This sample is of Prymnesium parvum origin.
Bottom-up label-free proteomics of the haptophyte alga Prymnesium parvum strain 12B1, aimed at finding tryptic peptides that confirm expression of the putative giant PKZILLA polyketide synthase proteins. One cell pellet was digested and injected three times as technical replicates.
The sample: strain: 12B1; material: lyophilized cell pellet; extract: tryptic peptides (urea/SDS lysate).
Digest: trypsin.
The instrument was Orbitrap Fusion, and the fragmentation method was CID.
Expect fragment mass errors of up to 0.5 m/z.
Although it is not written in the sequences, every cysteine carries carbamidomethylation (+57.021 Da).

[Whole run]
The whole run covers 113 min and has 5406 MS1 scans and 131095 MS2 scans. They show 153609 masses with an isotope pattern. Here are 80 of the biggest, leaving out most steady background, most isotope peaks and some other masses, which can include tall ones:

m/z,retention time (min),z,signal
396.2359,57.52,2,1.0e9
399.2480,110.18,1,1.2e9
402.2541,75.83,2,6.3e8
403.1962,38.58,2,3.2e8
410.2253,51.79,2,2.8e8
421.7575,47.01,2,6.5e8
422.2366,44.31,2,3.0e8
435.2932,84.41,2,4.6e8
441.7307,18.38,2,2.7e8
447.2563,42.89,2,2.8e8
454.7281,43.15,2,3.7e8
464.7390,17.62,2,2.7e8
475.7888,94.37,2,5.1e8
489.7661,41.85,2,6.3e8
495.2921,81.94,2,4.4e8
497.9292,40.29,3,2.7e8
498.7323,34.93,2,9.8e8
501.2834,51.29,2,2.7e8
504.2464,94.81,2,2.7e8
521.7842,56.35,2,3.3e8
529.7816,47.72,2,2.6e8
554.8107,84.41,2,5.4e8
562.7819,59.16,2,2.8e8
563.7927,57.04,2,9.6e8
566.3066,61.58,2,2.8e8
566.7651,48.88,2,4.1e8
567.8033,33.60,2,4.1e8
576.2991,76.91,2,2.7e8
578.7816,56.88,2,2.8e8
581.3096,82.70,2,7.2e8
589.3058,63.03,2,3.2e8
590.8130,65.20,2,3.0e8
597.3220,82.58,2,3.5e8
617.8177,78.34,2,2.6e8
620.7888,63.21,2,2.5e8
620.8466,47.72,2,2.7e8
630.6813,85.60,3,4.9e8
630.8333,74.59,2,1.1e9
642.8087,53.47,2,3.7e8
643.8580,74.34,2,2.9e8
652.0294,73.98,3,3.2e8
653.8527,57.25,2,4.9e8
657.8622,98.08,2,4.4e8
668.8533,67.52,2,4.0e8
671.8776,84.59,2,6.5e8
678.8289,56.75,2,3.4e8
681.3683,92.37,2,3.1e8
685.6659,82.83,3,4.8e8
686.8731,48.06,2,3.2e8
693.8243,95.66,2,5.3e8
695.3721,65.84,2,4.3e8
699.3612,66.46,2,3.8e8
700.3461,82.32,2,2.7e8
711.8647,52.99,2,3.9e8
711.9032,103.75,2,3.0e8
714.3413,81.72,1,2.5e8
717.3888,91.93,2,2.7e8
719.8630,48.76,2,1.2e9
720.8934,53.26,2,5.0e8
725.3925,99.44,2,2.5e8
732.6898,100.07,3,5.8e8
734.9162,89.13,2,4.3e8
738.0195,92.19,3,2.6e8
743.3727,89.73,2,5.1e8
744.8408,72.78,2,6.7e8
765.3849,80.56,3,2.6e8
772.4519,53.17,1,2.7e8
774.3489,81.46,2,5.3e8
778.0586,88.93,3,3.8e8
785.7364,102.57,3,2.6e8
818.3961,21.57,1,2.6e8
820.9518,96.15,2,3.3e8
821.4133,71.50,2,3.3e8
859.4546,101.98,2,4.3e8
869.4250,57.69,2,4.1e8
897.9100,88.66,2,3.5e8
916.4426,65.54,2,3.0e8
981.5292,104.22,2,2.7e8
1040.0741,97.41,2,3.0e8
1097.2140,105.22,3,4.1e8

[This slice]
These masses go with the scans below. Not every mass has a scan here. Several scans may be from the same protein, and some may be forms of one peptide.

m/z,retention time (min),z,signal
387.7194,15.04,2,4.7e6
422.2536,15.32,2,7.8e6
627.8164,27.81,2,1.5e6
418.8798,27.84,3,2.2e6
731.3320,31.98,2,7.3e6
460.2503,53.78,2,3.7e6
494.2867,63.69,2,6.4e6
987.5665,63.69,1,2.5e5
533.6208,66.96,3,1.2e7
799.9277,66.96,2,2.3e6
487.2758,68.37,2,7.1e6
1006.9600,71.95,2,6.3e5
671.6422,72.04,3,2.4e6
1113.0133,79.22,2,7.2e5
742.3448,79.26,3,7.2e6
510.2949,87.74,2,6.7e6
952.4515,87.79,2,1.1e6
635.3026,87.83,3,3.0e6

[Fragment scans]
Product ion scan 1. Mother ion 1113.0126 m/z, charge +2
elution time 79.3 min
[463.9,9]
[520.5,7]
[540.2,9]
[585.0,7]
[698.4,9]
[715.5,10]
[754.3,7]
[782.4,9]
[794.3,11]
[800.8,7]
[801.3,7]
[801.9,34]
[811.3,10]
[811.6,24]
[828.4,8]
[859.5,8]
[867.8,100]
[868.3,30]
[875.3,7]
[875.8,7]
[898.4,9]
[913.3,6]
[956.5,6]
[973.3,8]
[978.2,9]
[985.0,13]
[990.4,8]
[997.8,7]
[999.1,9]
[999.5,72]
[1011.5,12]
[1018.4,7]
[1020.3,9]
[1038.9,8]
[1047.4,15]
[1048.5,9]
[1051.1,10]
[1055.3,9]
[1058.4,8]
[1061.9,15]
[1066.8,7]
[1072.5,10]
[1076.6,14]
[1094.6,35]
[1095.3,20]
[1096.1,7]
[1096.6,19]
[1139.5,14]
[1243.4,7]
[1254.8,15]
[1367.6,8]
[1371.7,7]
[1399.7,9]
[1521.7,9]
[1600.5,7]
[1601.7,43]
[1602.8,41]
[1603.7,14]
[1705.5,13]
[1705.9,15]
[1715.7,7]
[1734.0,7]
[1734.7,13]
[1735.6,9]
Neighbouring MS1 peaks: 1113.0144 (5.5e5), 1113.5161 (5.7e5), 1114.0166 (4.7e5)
Marked peaks:
y4	520.5
y6 +FD	782.4
y8 +TK	1011.5
y9 +Q	1139.5
y10 +D	1254.8
y14	1715.7
y17^2 +PGQ	999.5
b15	1705.9
a10	1058.4
Shortlist:
#1 INPGQMSNEDQTKFDTLMR	probable
From: DUF6815 domain-containing protein (AB1Y20_023403, A0AB34JDR4)

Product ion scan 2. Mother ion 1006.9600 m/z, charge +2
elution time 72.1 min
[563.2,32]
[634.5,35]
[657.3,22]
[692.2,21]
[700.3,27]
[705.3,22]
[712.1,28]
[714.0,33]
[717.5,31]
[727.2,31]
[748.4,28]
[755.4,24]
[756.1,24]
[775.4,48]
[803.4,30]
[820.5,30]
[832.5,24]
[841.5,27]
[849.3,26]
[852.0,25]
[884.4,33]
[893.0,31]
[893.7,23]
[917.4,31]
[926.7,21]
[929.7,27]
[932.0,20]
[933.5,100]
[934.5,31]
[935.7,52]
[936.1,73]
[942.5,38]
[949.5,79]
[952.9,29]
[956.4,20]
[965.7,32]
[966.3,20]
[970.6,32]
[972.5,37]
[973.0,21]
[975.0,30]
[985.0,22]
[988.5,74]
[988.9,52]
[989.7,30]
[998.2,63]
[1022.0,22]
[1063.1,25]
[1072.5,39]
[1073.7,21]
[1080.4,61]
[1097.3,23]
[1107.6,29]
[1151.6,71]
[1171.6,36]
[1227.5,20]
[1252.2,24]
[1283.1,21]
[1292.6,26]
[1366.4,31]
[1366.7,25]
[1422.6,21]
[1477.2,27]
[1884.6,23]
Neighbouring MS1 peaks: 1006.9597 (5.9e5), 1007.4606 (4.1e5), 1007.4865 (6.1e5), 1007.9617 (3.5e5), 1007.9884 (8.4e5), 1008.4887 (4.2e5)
Marked peaks:
y4	563.2
y5 +E	692.2
y6 +Q	820.5
y9 +AFL	1151.6
y11 +TN	1366.4
y14^2 +SDE	849.3
y15^2 +S	893.0
y16^2 +L	949.5
b7	748.4
y6-NH3	803.4
a13	1422.6
y7 or b9	933.5
y8 or b10	1080.4
precursor-H2O^2	998.2
Shortlist:
#1 DLSSDETNAFLQEQCKK	confident
From: Lysine--tRNA ligase (AB1Y20_018299, A0AB34JPL7)

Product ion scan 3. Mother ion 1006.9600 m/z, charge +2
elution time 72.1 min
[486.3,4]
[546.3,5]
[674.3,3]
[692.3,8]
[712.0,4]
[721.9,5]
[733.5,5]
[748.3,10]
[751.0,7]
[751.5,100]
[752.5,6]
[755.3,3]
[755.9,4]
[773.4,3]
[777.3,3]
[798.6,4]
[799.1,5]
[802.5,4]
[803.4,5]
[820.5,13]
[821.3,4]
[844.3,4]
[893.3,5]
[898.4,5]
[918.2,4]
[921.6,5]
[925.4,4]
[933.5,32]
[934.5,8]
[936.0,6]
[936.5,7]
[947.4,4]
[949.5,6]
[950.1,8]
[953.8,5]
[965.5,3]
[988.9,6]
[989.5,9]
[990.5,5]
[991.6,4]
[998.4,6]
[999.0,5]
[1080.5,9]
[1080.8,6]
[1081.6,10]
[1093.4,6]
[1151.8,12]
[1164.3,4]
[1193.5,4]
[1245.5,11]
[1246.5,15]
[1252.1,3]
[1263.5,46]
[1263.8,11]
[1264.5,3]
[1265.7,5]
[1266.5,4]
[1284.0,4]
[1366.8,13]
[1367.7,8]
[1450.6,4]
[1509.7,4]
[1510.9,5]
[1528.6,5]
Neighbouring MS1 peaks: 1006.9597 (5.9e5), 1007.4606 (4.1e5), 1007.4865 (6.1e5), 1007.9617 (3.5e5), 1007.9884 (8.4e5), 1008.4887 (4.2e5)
The same precursor as scan 2 and at about the same time. Shared peaks include scan 2's b7, y5, y6, y9 and y11.
Marked peaks:
y5	692.3
y6 +Q	820.5
y9 +AFL	1151.8
y10 +N	1265.7
y11 +T	1366.8
b7	748.3
b11	1193.5
b13 +QE	1450.6
y4-NH3	546.3
y6-H2O	802.5
y6-NH3	803.4
b8-H2O	844.3
y7 or b9	933.5
b10 or y8	1080.5
y10 isotope	1266.5
y11 isotope	1367.7
Shortlist:
#1 DLSSDETNAFLQEQCKK	confident
From: Lysine--tRNA ligase (AB1Y20_018299, A0AB34JPL7)

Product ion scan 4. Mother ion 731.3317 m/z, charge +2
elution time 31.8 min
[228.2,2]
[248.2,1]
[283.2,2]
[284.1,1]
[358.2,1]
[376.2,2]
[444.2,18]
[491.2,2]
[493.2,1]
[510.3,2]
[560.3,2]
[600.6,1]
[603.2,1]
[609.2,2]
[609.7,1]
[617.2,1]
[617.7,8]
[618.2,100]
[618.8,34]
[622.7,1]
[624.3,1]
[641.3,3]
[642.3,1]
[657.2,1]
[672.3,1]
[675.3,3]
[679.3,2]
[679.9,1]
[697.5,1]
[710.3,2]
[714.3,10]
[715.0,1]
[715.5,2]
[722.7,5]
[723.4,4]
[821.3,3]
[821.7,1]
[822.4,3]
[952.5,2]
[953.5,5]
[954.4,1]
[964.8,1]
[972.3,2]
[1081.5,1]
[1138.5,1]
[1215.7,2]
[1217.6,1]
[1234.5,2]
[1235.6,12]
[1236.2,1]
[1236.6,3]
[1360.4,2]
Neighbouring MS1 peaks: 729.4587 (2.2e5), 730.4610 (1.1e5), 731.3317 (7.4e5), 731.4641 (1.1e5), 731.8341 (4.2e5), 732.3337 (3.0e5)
Marked peaks:
y4	491.2
y7 +SNE	821.3
y11	1234.5
y11^2	618.2
b6	641.3
b9-H2O	953.5
b6 isotope	642.3
Shortlist:
#1 INPGQMSNEDQTK	probable
From: DUF6815 domain-containing protein (AB1Y20_023403, A0AB34JDR4)

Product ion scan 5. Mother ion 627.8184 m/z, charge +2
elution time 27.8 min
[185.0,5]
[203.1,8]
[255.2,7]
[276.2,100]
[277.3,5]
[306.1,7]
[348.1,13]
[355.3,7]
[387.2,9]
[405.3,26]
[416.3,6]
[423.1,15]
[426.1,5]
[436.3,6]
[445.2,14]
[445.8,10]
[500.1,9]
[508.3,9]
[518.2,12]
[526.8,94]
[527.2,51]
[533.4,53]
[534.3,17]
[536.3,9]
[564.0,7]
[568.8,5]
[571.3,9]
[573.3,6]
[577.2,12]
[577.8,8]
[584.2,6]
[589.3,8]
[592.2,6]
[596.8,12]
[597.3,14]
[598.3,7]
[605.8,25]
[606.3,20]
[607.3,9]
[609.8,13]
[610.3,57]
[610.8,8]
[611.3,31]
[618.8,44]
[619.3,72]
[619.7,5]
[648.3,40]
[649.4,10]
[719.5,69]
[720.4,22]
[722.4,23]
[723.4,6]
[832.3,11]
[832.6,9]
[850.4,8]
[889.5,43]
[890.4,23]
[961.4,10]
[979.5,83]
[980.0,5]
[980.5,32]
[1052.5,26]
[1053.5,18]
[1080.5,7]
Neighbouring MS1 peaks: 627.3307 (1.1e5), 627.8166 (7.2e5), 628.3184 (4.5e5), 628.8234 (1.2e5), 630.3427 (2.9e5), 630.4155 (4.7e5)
Marked peaks:
y2 +TR	276.2
y3 +E	405.3
y4 +K	533.4
y5 +D	648.3
y6 +A	719.5
y7 +L	832.6
y8 +G	889.5
y8^2	445.2
y9 +Y	1052.5
y9^2	526.8
y10^2 +T	577.2
b2 +TT	203.1
b4 +YG	423.1
b5 +L	536.3
b7 +AD	722.4
b8 +K	850.4
b9 +E	979.5
b10 +T	1080.5
y3-H2O	387.2
y8-H2O^2	436.3
b2-H2O	185.0
b3-H2O	348.1
b5-H2O	518.2
b6-H2O	589.3
b9-H2O	961.4
a5	508.3
precursor-H2O^2	619.3
y4 isotope	534.3
y5 isotope	649.4
y6 isotope	720.4
b7 isotope	723.4
y8 isotope	890.4
y9 isotope	1053.5
Shortlist:
#1 TTYGLADKETR	confident
From: Lysine--tRNA ligase (AB1Y20_018299, A0AB34JPL7)

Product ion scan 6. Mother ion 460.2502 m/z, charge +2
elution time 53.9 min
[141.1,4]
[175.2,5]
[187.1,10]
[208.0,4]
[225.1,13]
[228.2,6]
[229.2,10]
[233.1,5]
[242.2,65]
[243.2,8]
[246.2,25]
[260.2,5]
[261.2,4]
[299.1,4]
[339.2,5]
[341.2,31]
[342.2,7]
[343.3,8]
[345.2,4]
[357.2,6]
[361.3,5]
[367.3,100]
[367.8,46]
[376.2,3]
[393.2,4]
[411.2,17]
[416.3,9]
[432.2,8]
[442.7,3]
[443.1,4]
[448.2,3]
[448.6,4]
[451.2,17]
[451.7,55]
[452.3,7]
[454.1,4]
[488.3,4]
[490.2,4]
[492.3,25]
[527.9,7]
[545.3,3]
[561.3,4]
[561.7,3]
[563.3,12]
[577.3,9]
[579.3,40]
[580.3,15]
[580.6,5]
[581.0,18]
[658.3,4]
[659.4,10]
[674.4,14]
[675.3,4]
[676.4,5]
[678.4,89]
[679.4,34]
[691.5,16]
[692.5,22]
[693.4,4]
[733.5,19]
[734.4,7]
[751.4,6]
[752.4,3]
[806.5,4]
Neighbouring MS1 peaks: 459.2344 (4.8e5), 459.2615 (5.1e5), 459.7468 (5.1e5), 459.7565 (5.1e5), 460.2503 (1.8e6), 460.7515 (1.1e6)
Marked peaks:
y1 +R	175.2
y2 +A	246.2
y3 +D	361.3
y4 +A	432.2
y5 +F	579.3
y6 +V	678.4
y7 +Q	806.5
b2 +LQ	242.2
b3 +V	341.2
b4 +F	488.3
b6 +AD	674.4
y2-H2O	228.2
y2-NH3	229.2
y3-H2O	343.3
y5-H2O	561.3
b2-NH3	225.1
precursor-H2O^2	451.7
y5 isotope	580.3
b6 isotope	675.3
y6 isotope	679.4
Shortlist:
#1 LQVFADAR	confident
From: Lysine--tRNA ligase (AB1Y20_018299, A0AB34JPL7)

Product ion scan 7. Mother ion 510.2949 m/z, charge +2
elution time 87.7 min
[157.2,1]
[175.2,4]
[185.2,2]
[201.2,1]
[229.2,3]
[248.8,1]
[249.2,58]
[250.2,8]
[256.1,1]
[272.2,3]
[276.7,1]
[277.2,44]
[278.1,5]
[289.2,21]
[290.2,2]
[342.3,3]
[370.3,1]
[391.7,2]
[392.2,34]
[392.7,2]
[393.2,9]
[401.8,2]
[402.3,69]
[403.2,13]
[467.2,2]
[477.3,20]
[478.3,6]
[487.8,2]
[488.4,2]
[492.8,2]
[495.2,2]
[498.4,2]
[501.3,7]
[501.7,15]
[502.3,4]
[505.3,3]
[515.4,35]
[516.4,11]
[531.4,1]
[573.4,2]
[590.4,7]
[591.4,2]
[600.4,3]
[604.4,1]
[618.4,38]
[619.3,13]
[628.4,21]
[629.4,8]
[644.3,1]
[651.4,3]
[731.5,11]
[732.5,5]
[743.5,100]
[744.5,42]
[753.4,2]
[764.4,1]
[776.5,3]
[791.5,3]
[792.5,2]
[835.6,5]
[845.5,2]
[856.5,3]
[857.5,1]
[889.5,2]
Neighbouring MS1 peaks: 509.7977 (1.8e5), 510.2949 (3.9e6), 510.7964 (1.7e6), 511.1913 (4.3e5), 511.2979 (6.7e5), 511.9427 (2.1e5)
Marked peaks:
y1 +R	175.2
y2 +N	289.2
y3 +L	402.3
y4 +I	515.4
y5 +L	628.4
y6 +D	743.5
y7 +L	856.5
b2 +YL	277.2
b3 +D	392.2
b4 +L	505.3
b5 +I	618.4
b6 +L	731.5
y2-NH3	272.2
y4-NH3	498.4
b5-H2O	600.4
a2	249.2
a4	477.3
a5	590.4
precursor-H2O^2	501.3
y3 isotope	403.2
y4 isotope	516.4
b5 isotope	619.3
y5 isotope	629.4
b6 isotope	732.5
y6 isotope	744.5
y7 isotope	857.5
Shortlist:
#1 YLDLILNR	confident
From: Lysine--tRNA ligase (AB1Y20_018299, A0AB34JPL7)

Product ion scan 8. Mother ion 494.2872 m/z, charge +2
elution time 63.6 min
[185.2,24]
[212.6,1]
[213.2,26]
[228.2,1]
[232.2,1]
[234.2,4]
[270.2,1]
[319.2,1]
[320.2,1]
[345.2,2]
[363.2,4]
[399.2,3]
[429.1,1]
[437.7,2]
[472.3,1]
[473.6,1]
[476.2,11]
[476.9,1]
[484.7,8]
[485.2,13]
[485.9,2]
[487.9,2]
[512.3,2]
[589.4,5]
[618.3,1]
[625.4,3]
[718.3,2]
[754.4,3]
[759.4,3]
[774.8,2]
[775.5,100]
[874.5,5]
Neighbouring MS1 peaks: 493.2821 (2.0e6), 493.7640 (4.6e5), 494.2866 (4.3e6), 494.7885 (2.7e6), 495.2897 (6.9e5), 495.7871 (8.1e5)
Marked peaks:
y2 +SK	234.2
y3 +E	363.2
y4 +L	476.2
y5 +L	589.4
y7 +GE	775.5
y8 +V	874.5
b2 +LV	213.2
b4 +GE	399.2
b5 +L	512.3
b6 +L	625.4
b7 +E	754.4
a2	185.2
precursor-H2O^2	485.2
Shortlist:
#1 LVGELLESK	confident
From: Lysine--tRNA ligase (AB1Y20_018299, A0AB34JPL7)

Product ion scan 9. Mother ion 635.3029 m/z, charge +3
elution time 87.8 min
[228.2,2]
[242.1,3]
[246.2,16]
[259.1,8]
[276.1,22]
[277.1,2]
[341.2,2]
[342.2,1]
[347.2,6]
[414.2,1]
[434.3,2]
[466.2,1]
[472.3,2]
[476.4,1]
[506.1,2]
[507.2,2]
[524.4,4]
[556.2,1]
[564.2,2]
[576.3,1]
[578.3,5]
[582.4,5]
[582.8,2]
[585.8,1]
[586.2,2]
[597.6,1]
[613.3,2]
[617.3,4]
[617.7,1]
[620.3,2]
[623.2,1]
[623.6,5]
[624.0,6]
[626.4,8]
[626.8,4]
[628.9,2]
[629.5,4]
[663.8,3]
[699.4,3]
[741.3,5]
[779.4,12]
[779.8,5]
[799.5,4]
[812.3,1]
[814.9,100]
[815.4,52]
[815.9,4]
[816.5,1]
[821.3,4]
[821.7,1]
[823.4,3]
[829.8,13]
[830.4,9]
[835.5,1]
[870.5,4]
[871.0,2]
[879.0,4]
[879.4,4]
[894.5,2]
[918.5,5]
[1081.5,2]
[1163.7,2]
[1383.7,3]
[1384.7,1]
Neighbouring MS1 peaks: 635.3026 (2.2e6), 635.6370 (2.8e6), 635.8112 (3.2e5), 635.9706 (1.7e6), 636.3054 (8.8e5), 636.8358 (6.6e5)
Marked peaks:
y2 +VK	246.2
y4 +YD	524.4
y6 +WI	823.4
y9 +PDK	1163.7
y9^2	582.4
y10^2 +Y	663.8
y11^2 +A	699.4
y12^2 +C	779.4
y13^2 +A	814.9
y14^2 +Q	879.0
b2 +FQ	276.1
b3 +A	347.2
b4 +C	507.2
b5 +A	578.3
b6 +Y	741.3
b9 +PDK	1081.5
b13^2	829.8
b2-NH3	259.1
precursor-H2O^3	629.5
Shortlist:
#1 FQACAYPDKWIYDVK	confident
From: DUF6815 domain-containing protein (AB1Y20_023403, A0AB34JDR4)

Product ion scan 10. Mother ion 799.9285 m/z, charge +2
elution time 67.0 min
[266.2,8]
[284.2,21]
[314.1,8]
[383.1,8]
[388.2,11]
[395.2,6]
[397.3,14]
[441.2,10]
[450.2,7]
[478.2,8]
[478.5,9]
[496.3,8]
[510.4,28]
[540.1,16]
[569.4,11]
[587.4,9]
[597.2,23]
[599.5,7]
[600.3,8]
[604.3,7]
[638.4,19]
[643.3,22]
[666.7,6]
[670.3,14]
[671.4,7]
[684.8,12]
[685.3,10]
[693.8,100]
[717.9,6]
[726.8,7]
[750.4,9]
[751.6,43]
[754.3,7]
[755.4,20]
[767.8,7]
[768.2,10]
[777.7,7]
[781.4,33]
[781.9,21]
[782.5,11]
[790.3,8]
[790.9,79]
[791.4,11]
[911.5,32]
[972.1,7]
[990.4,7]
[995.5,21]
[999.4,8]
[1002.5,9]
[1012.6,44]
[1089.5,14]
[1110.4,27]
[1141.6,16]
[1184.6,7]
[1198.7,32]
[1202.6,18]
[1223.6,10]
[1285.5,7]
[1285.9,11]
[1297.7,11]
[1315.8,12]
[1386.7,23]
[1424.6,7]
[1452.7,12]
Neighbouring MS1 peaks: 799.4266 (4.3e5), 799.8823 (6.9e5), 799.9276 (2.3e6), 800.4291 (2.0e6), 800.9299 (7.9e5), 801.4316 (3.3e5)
Marked peaks:
y2 +HK	284.2
y3 +I	397.3
y4 +L	510.4
y5 +Q	638.4
y6 +L	751.6
y7 +C	911.5
y8 +T	1012.6
y9 +E	1141.6
y10 +G	1198.7
y10^2	600.3
y11^2 +S	643.3
y12 +T	1386.7
y12^2	693.8
y13^2 +L	750.4
b3 +VLT	314.1
b6 +SGE	587.4
b10	1089.5
b11 +L	1202.6
b12 +I	1315.8
b13 +H	1452.7
y2-H2O	266.2
y8-NH3	995.5
y12-H2O^2	684.8
b4-H2O	383.1
b5-NH3	441.2
b6-H2O	569.4
b7-H2O	670.3
b11-H2O	1184.6
b12-H2O	1297.7
b13-H2O^2	717.9
precursor-H2O^2	790.9
Shortlist:
#1 VLTSGETCLQLIHK	confident
From: DUF6815 domain-containing protein (AB1Y20_023403, A0AB34JDR4)

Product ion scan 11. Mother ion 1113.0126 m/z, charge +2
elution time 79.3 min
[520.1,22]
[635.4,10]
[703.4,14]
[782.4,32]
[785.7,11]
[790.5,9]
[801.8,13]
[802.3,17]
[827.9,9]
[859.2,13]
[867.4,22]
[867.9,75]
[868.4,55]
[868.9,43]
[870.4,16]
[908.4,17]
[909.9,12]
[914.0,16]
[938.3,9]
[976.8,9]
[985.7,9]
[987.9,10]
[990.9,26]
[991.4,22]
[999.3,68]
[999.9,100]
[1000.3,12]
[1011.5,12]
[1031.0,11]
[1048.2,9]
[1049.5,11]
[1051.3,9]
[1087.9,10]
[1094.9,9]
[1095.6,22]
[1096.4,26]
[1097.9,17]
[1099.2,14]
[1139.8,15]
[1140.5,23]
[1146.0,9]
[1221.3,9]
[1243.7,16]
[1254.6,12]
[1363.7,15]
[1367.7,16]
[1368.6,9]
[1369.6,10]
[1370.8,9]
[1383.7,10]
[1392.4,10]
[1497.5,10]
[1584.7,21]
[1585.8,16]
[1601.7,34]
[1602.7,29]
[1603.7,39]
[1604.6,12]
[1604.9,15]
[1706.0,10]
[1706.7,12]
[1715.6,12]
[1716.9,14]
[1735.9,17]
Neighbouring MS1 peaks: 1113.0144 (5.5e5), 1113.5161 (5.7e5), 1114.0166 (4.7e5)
Same precursor as scan 1 and at about the same time. Shared peaks include scan 1's y4, y6, y8, y9, y10, y14 and y17^2.
Marked peaks:
y4	520.1
y5 +D	635.4
y6 +F	782.4
y8 +TK	1011.5
y9 +Q	1139.8
y10 +D	1254.6
y11 +E	1383.7
y12 +N	1497.5
y13 +S	1584.7
y14 +M	1715.6
y17^2 +PGQ	999.9
y13 isotope	1585.8
Shortlist:
#1 INPGQMSNEDQTKFDTLMR	confident
From: DUF6815 domain-containing protein (AB1Y20_023403, A0AB34JDR4)

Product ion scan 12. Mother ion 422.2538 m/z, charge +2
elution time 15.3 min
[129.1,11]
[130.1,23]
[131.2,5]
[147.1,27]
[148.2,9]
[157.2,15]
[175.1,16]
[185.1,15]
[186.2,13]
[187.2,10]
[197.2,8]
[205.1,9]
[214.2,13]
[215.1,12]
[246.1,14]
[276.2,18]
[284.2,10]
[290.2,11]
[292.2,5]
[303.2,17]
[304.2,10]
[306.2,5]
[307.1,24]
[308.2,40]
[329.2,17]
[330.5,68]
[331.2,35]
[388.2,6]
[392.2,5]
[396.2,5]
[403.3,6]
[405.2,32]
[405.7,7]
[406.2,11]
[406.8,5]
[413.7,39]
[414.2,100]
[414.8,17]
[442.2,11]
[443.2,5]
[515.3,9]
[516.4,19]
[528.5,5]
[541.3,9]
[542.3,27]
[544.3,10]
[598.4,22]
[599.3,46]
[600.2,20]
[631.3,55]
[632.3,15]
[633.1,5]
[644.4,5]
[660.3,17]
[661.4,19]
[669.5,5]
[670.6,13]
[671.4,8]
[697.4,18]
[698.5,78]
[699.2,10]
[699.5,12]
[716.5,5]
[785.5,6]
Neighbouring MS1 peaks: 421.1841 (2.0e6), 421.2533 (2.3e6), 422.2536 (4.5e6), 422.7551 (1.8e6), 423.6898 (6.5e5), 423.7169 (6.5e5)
Marked peaks:
y1 +K	147.1
y2 +V	246.1
y3 +G	303.2
y5 +IV	515.3
b2 +RG	214.2
b3 +D	329.2
b4 +I	442.2
b5 +V	541.3
b6 +G	598.4
b7 +V	697.4
y1-NH3	130.1
b2-NH3	197.2
a1 or y1-H2O	129.1
precursor-H2O^2	413.7
Shortlist:
#1 RGDIVGVK	confident
From: Lysine--tRNA ligase (AB1Y20_018299, A0AB34JPL7)

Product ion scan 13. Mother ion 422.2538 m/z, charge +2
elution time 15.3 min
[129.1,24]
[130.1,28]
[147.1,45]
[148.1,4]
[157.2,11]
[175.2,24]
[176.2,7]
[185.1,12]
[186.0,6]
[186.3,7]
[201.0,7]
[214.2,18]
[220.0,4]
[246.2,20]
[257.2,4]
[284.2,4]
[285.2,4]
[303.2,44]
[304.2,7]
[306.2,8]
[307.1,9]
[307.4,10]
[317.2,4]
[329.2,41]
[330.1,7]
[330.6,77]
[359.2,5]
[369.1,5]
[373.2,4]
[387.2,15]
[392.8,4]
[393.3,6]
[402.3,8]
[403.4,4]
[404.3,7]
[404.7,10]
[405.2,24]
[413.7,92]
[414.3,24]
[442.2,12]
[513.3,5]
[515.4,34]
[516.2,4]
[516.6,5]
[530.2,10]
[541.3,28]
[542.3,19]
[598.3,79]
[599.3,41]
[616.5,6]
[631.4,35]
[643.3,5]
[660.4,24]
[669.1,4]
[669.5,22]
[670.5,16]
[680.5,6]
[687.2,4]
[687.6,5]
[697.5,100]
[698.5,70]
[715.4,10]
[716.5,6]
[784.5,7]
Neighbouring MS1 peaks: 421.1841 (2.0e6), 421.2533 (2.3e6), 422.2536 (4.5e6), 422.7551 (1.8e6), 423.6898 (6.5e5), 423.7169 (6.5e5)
Same precursor as scan 12 and at about the same time. The peaks in common include scan 12's b4, b5, b6, b7, y1, y2, y3 and y5.
Marked peaks:
y1 +K	147.1
y2 +V	246.2
y3 +G	303.2
y4 +V	402.3
y5 +I	515.4
b2 +RG	214.2
b3 +D	329.2
b4 +I	442.2
b5 +V	541.3
b6 +G	598.3
b7 +V	697.5
y1-NH3	130.1
y3-H2O	285.2
b7-NH3	680.5
a5	513.3
a1 or y1-H2O	129.1
a7 or y7-H2O	669.5
precursor-H2O^2	413.7
b6 isotope	599.3
Shortlist:
#1 RGDIVGVK	confident
From: Lysine--tRNA ligase (AB1Y20_018299, A0AB34JPL7)

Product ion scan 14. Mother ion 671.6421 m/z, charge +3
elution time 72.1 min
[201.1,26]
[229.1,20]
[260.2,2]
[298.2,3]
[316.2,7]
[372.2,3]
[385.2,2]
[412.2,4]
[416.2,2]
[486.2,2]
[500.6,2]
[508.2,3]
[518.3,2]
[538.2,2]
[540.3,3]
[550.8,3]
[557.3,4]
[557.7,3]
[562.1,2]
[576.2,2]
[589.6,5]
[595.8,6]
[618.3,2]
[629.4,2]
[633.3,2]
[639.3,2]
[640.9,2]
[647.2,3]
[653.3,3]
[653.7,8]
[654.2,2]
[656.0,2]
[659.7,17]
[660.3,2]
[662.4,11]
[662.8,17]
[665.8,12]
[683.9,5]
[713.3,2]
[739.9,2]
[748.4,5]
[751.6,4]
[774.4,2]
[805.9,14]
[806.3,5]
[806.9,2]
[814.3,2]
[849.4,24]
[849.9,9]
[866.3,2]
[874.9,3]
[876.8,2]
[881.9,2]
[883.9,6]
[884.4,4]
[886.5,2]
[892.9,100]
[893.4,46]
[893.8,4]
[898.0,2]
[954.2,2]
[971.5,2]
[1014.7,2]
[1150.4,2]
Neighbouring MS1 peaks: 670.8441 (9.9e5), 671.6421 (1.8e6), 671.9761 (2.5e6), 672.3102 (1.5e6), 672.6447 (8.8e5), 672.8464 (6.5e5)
Marked peaks:
y11^2	683.9
y13^2 +DE	805.9
y14^2 +S	849.4
y15^2 +S	892.9
b2 +DL	229.1
b3 +S	316.2
b5 +SD	518.3
b6 +E	647.2
b3-H2O	298.2
b4-H2O	385.2
a2	201.1
precursor-H2O^3	665.8
Shortlist:
#1 DLSSDETNAFLQEQCKK	probable
From: Lysine--tRNA ligase (AB1Y20_018299, A0AB34JPL7)

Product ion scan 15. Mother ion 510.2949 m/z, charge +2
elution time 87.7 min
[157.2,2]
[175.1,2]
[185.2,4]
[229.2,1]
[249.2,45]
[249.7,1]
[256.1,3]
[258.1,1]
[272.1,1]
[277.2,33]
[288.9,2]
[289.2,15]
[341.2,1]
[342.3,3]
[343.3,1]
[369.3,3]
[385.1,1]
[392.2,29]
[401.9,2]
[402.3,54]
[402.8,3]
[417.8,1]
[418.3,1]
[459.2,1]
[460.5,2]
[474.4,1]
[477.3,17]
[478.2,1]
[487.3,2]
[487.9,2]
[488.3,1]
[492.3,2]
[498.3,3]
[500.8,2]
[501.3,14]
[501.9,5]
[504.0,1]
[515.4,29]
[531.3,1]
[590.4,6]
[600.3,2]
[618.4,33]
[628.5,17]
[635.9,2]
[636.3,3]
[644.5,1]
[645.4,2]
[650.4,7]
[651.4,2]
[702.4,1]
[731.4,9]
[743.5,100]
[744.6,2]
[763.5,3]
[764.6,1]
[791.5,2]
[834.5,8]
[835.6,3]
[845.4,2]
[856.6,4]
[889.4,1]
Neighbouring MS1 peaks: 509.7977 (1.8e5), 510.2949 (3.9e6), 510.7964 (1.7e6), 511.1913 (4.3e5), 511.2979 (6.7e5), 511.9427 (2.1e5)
The same precursor as scan 7 and at about the same time. Recurring here: scan 7's b5, b6, y2, y3, y4, y5, y6 and y7.
Marked peaks:
y2 +NR	289.2
y3 +L	402.3
y4 +I	515.4
y5 +L	628.5
y6 +D	743.5
y7 +L	856.6
b2 +YL	277.2
b3 +D	392.2
b5 +LI	618.4
b6 +L	731.4
y1-H2O	157.2
y4-NH3	498.3
b4-H2O	487.3
a2	249.2
a4	477.3
a5	590.4
precursor-H2O^2	501.3
y6 isotope	744.6
Shortlist:
#1 YLDLILNR	confident
From: Lysine--tRNA ligase (AB1Y20_018299, A0AB34JPL7)

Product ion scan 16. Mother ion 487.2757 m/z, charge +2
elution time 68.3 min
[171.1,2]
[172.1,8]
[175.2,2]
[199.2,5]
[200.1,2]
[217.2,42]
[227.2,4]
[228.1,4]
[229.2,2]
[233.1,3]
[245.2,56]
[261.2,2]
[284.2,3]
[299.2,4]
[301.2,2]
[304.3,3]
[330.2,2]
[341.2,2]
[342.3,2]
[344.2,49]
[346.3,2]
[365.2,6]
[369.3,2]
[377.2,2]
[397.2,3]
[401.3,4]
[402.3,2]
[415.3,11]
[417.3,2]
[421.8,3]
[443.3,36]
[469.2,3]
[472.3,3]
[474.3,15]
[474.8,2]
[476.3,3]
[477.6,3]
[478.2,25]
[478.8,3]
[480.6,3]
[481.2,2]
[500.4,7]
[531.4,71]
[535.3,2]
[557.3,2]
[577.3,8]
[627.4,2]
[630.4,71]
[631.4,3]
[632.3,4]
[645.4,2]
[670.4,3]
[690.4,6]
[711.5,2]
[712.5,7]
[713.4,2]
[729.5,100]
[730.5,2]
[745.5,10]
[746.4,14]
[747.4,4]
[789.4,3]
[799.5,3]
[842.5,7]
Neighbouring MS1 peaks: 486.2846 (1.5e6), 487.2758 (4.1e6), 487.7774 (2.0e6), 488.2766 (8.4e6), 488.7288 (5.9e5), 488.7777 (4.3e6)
Marked peaks:
y1 +R	175.2
y2 +E	304.3
y3 +L	417.3
y4 +G	474.3
y5 +G	531.4
y6 +V	630.4
y7 +V	729.5
y7^2	365.2
y8 +L	842.5
y8^2	421.8
b2 +ML	245.2
b3 +V	344.2
b4 +V	443.3
b5 +G	500.4
b6 +G	557.3
b7 +L	670.4
b8 +E	799.5
y7-NH3	712.5
b2-H2O	227.2
a2	217.2
a4	415.3
precursor-H2O^2	478.2
y6 isotope	631.4
y7-NH3 isotope	713.4
y7 isotope	730.5
Shortlist:
#1 MLVVGGLER	confident
From: Lysine--tRNA ligase (AB1Y20_018299, A0AB34JPL7)

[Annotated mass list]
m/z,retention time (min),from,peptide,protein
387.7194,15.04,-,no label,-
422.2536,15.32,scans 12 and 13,RGDIVGVK,Lysine--tRNA ligase (A0AB34JPL7)
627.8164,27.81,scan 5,TTYGLADKETR,Lysine--tRNA ligase (A0AB34JPL7)
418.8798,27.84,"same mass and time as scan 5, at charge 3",TTYGLADKETR,Lysine--tRNA ligase (A0AB34JPL7)
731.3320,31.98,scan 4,INPGQMSNEDQTK,DUF6815 domain-containing protein (A0AB34JDR4)
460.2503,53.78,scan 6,LQVFADAR,Lysine--tRNA ligase (A0AB34JPL7)
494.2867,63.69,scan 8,LVGELLESK,Lysine--tRNA ligase (A0AB34JPL7)
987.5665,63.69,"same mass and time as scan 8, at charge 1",LVGELLESK,Lysine--tRNA ligase (A0AB34JPL7)
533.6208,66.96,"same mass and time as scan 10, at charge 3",VLTSGETCLQLIHK,DUF6815 domain-containing protein (A0AB34JDR4)
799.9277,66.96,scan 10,VLTSGETCLQLIHK,DUF6815 domain-containing protein (A0AB34JDR4)
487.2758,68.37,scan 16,MLVVGGLER,Lysine--tRNA ligase (A0AB34JPL7)
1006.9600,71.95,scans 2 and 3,DLSSDETNAFLQEQCKK,Lysine--tRNA ligase (A0AB34JPL7)
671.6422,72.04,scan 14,DLSSDETNAFLQEQCKK,Lysine--tRNA ligase (A0AB34JPL7)
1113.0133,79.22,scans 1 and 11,INPGQMSNEDQTKFDTLMR,DUF6815 domain-containing protein (A0AB34JDR4)
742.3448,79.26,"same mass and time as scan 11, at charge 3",INPGQMSNEDQTKFDTLMR,DUF6815 domain-containing protein (A0AB34JDR4)
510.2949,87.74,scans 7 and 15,YLDLILNR,Lysine--tRNA ligase (A0AB34JPL7)
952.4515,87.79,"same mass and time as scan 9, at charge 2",FQACAYPDKWIYDVK,DUF6815 domain-containing protein (A0AB34JDR4)
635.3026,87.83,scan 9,FQACAYPDKWIYDVK,DUF6815 domain-containing protein (A0AB34JDR4)

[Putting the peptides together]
- Scans 1, 4, 9, 10 and 11: 4 peptides of DUF6815 domain-containing protein (AB1Y20_023403, A0AB34JDR4). These scans cover residues 756-769, 1007-1025 and 1293-1307 of its 1337 residues.
- Scans 2, 3, 5, 6, 7, 8, 12, 13, 14, 15 and 16: 7 peptides of Lysine--tRNA ligase (AB1Y20_018299, A0AB34JPL7). These scans cover residues 229-236, 262-269, 300-310, 315-322, 390-398, 497-513 and 531-539 of its 661 residues.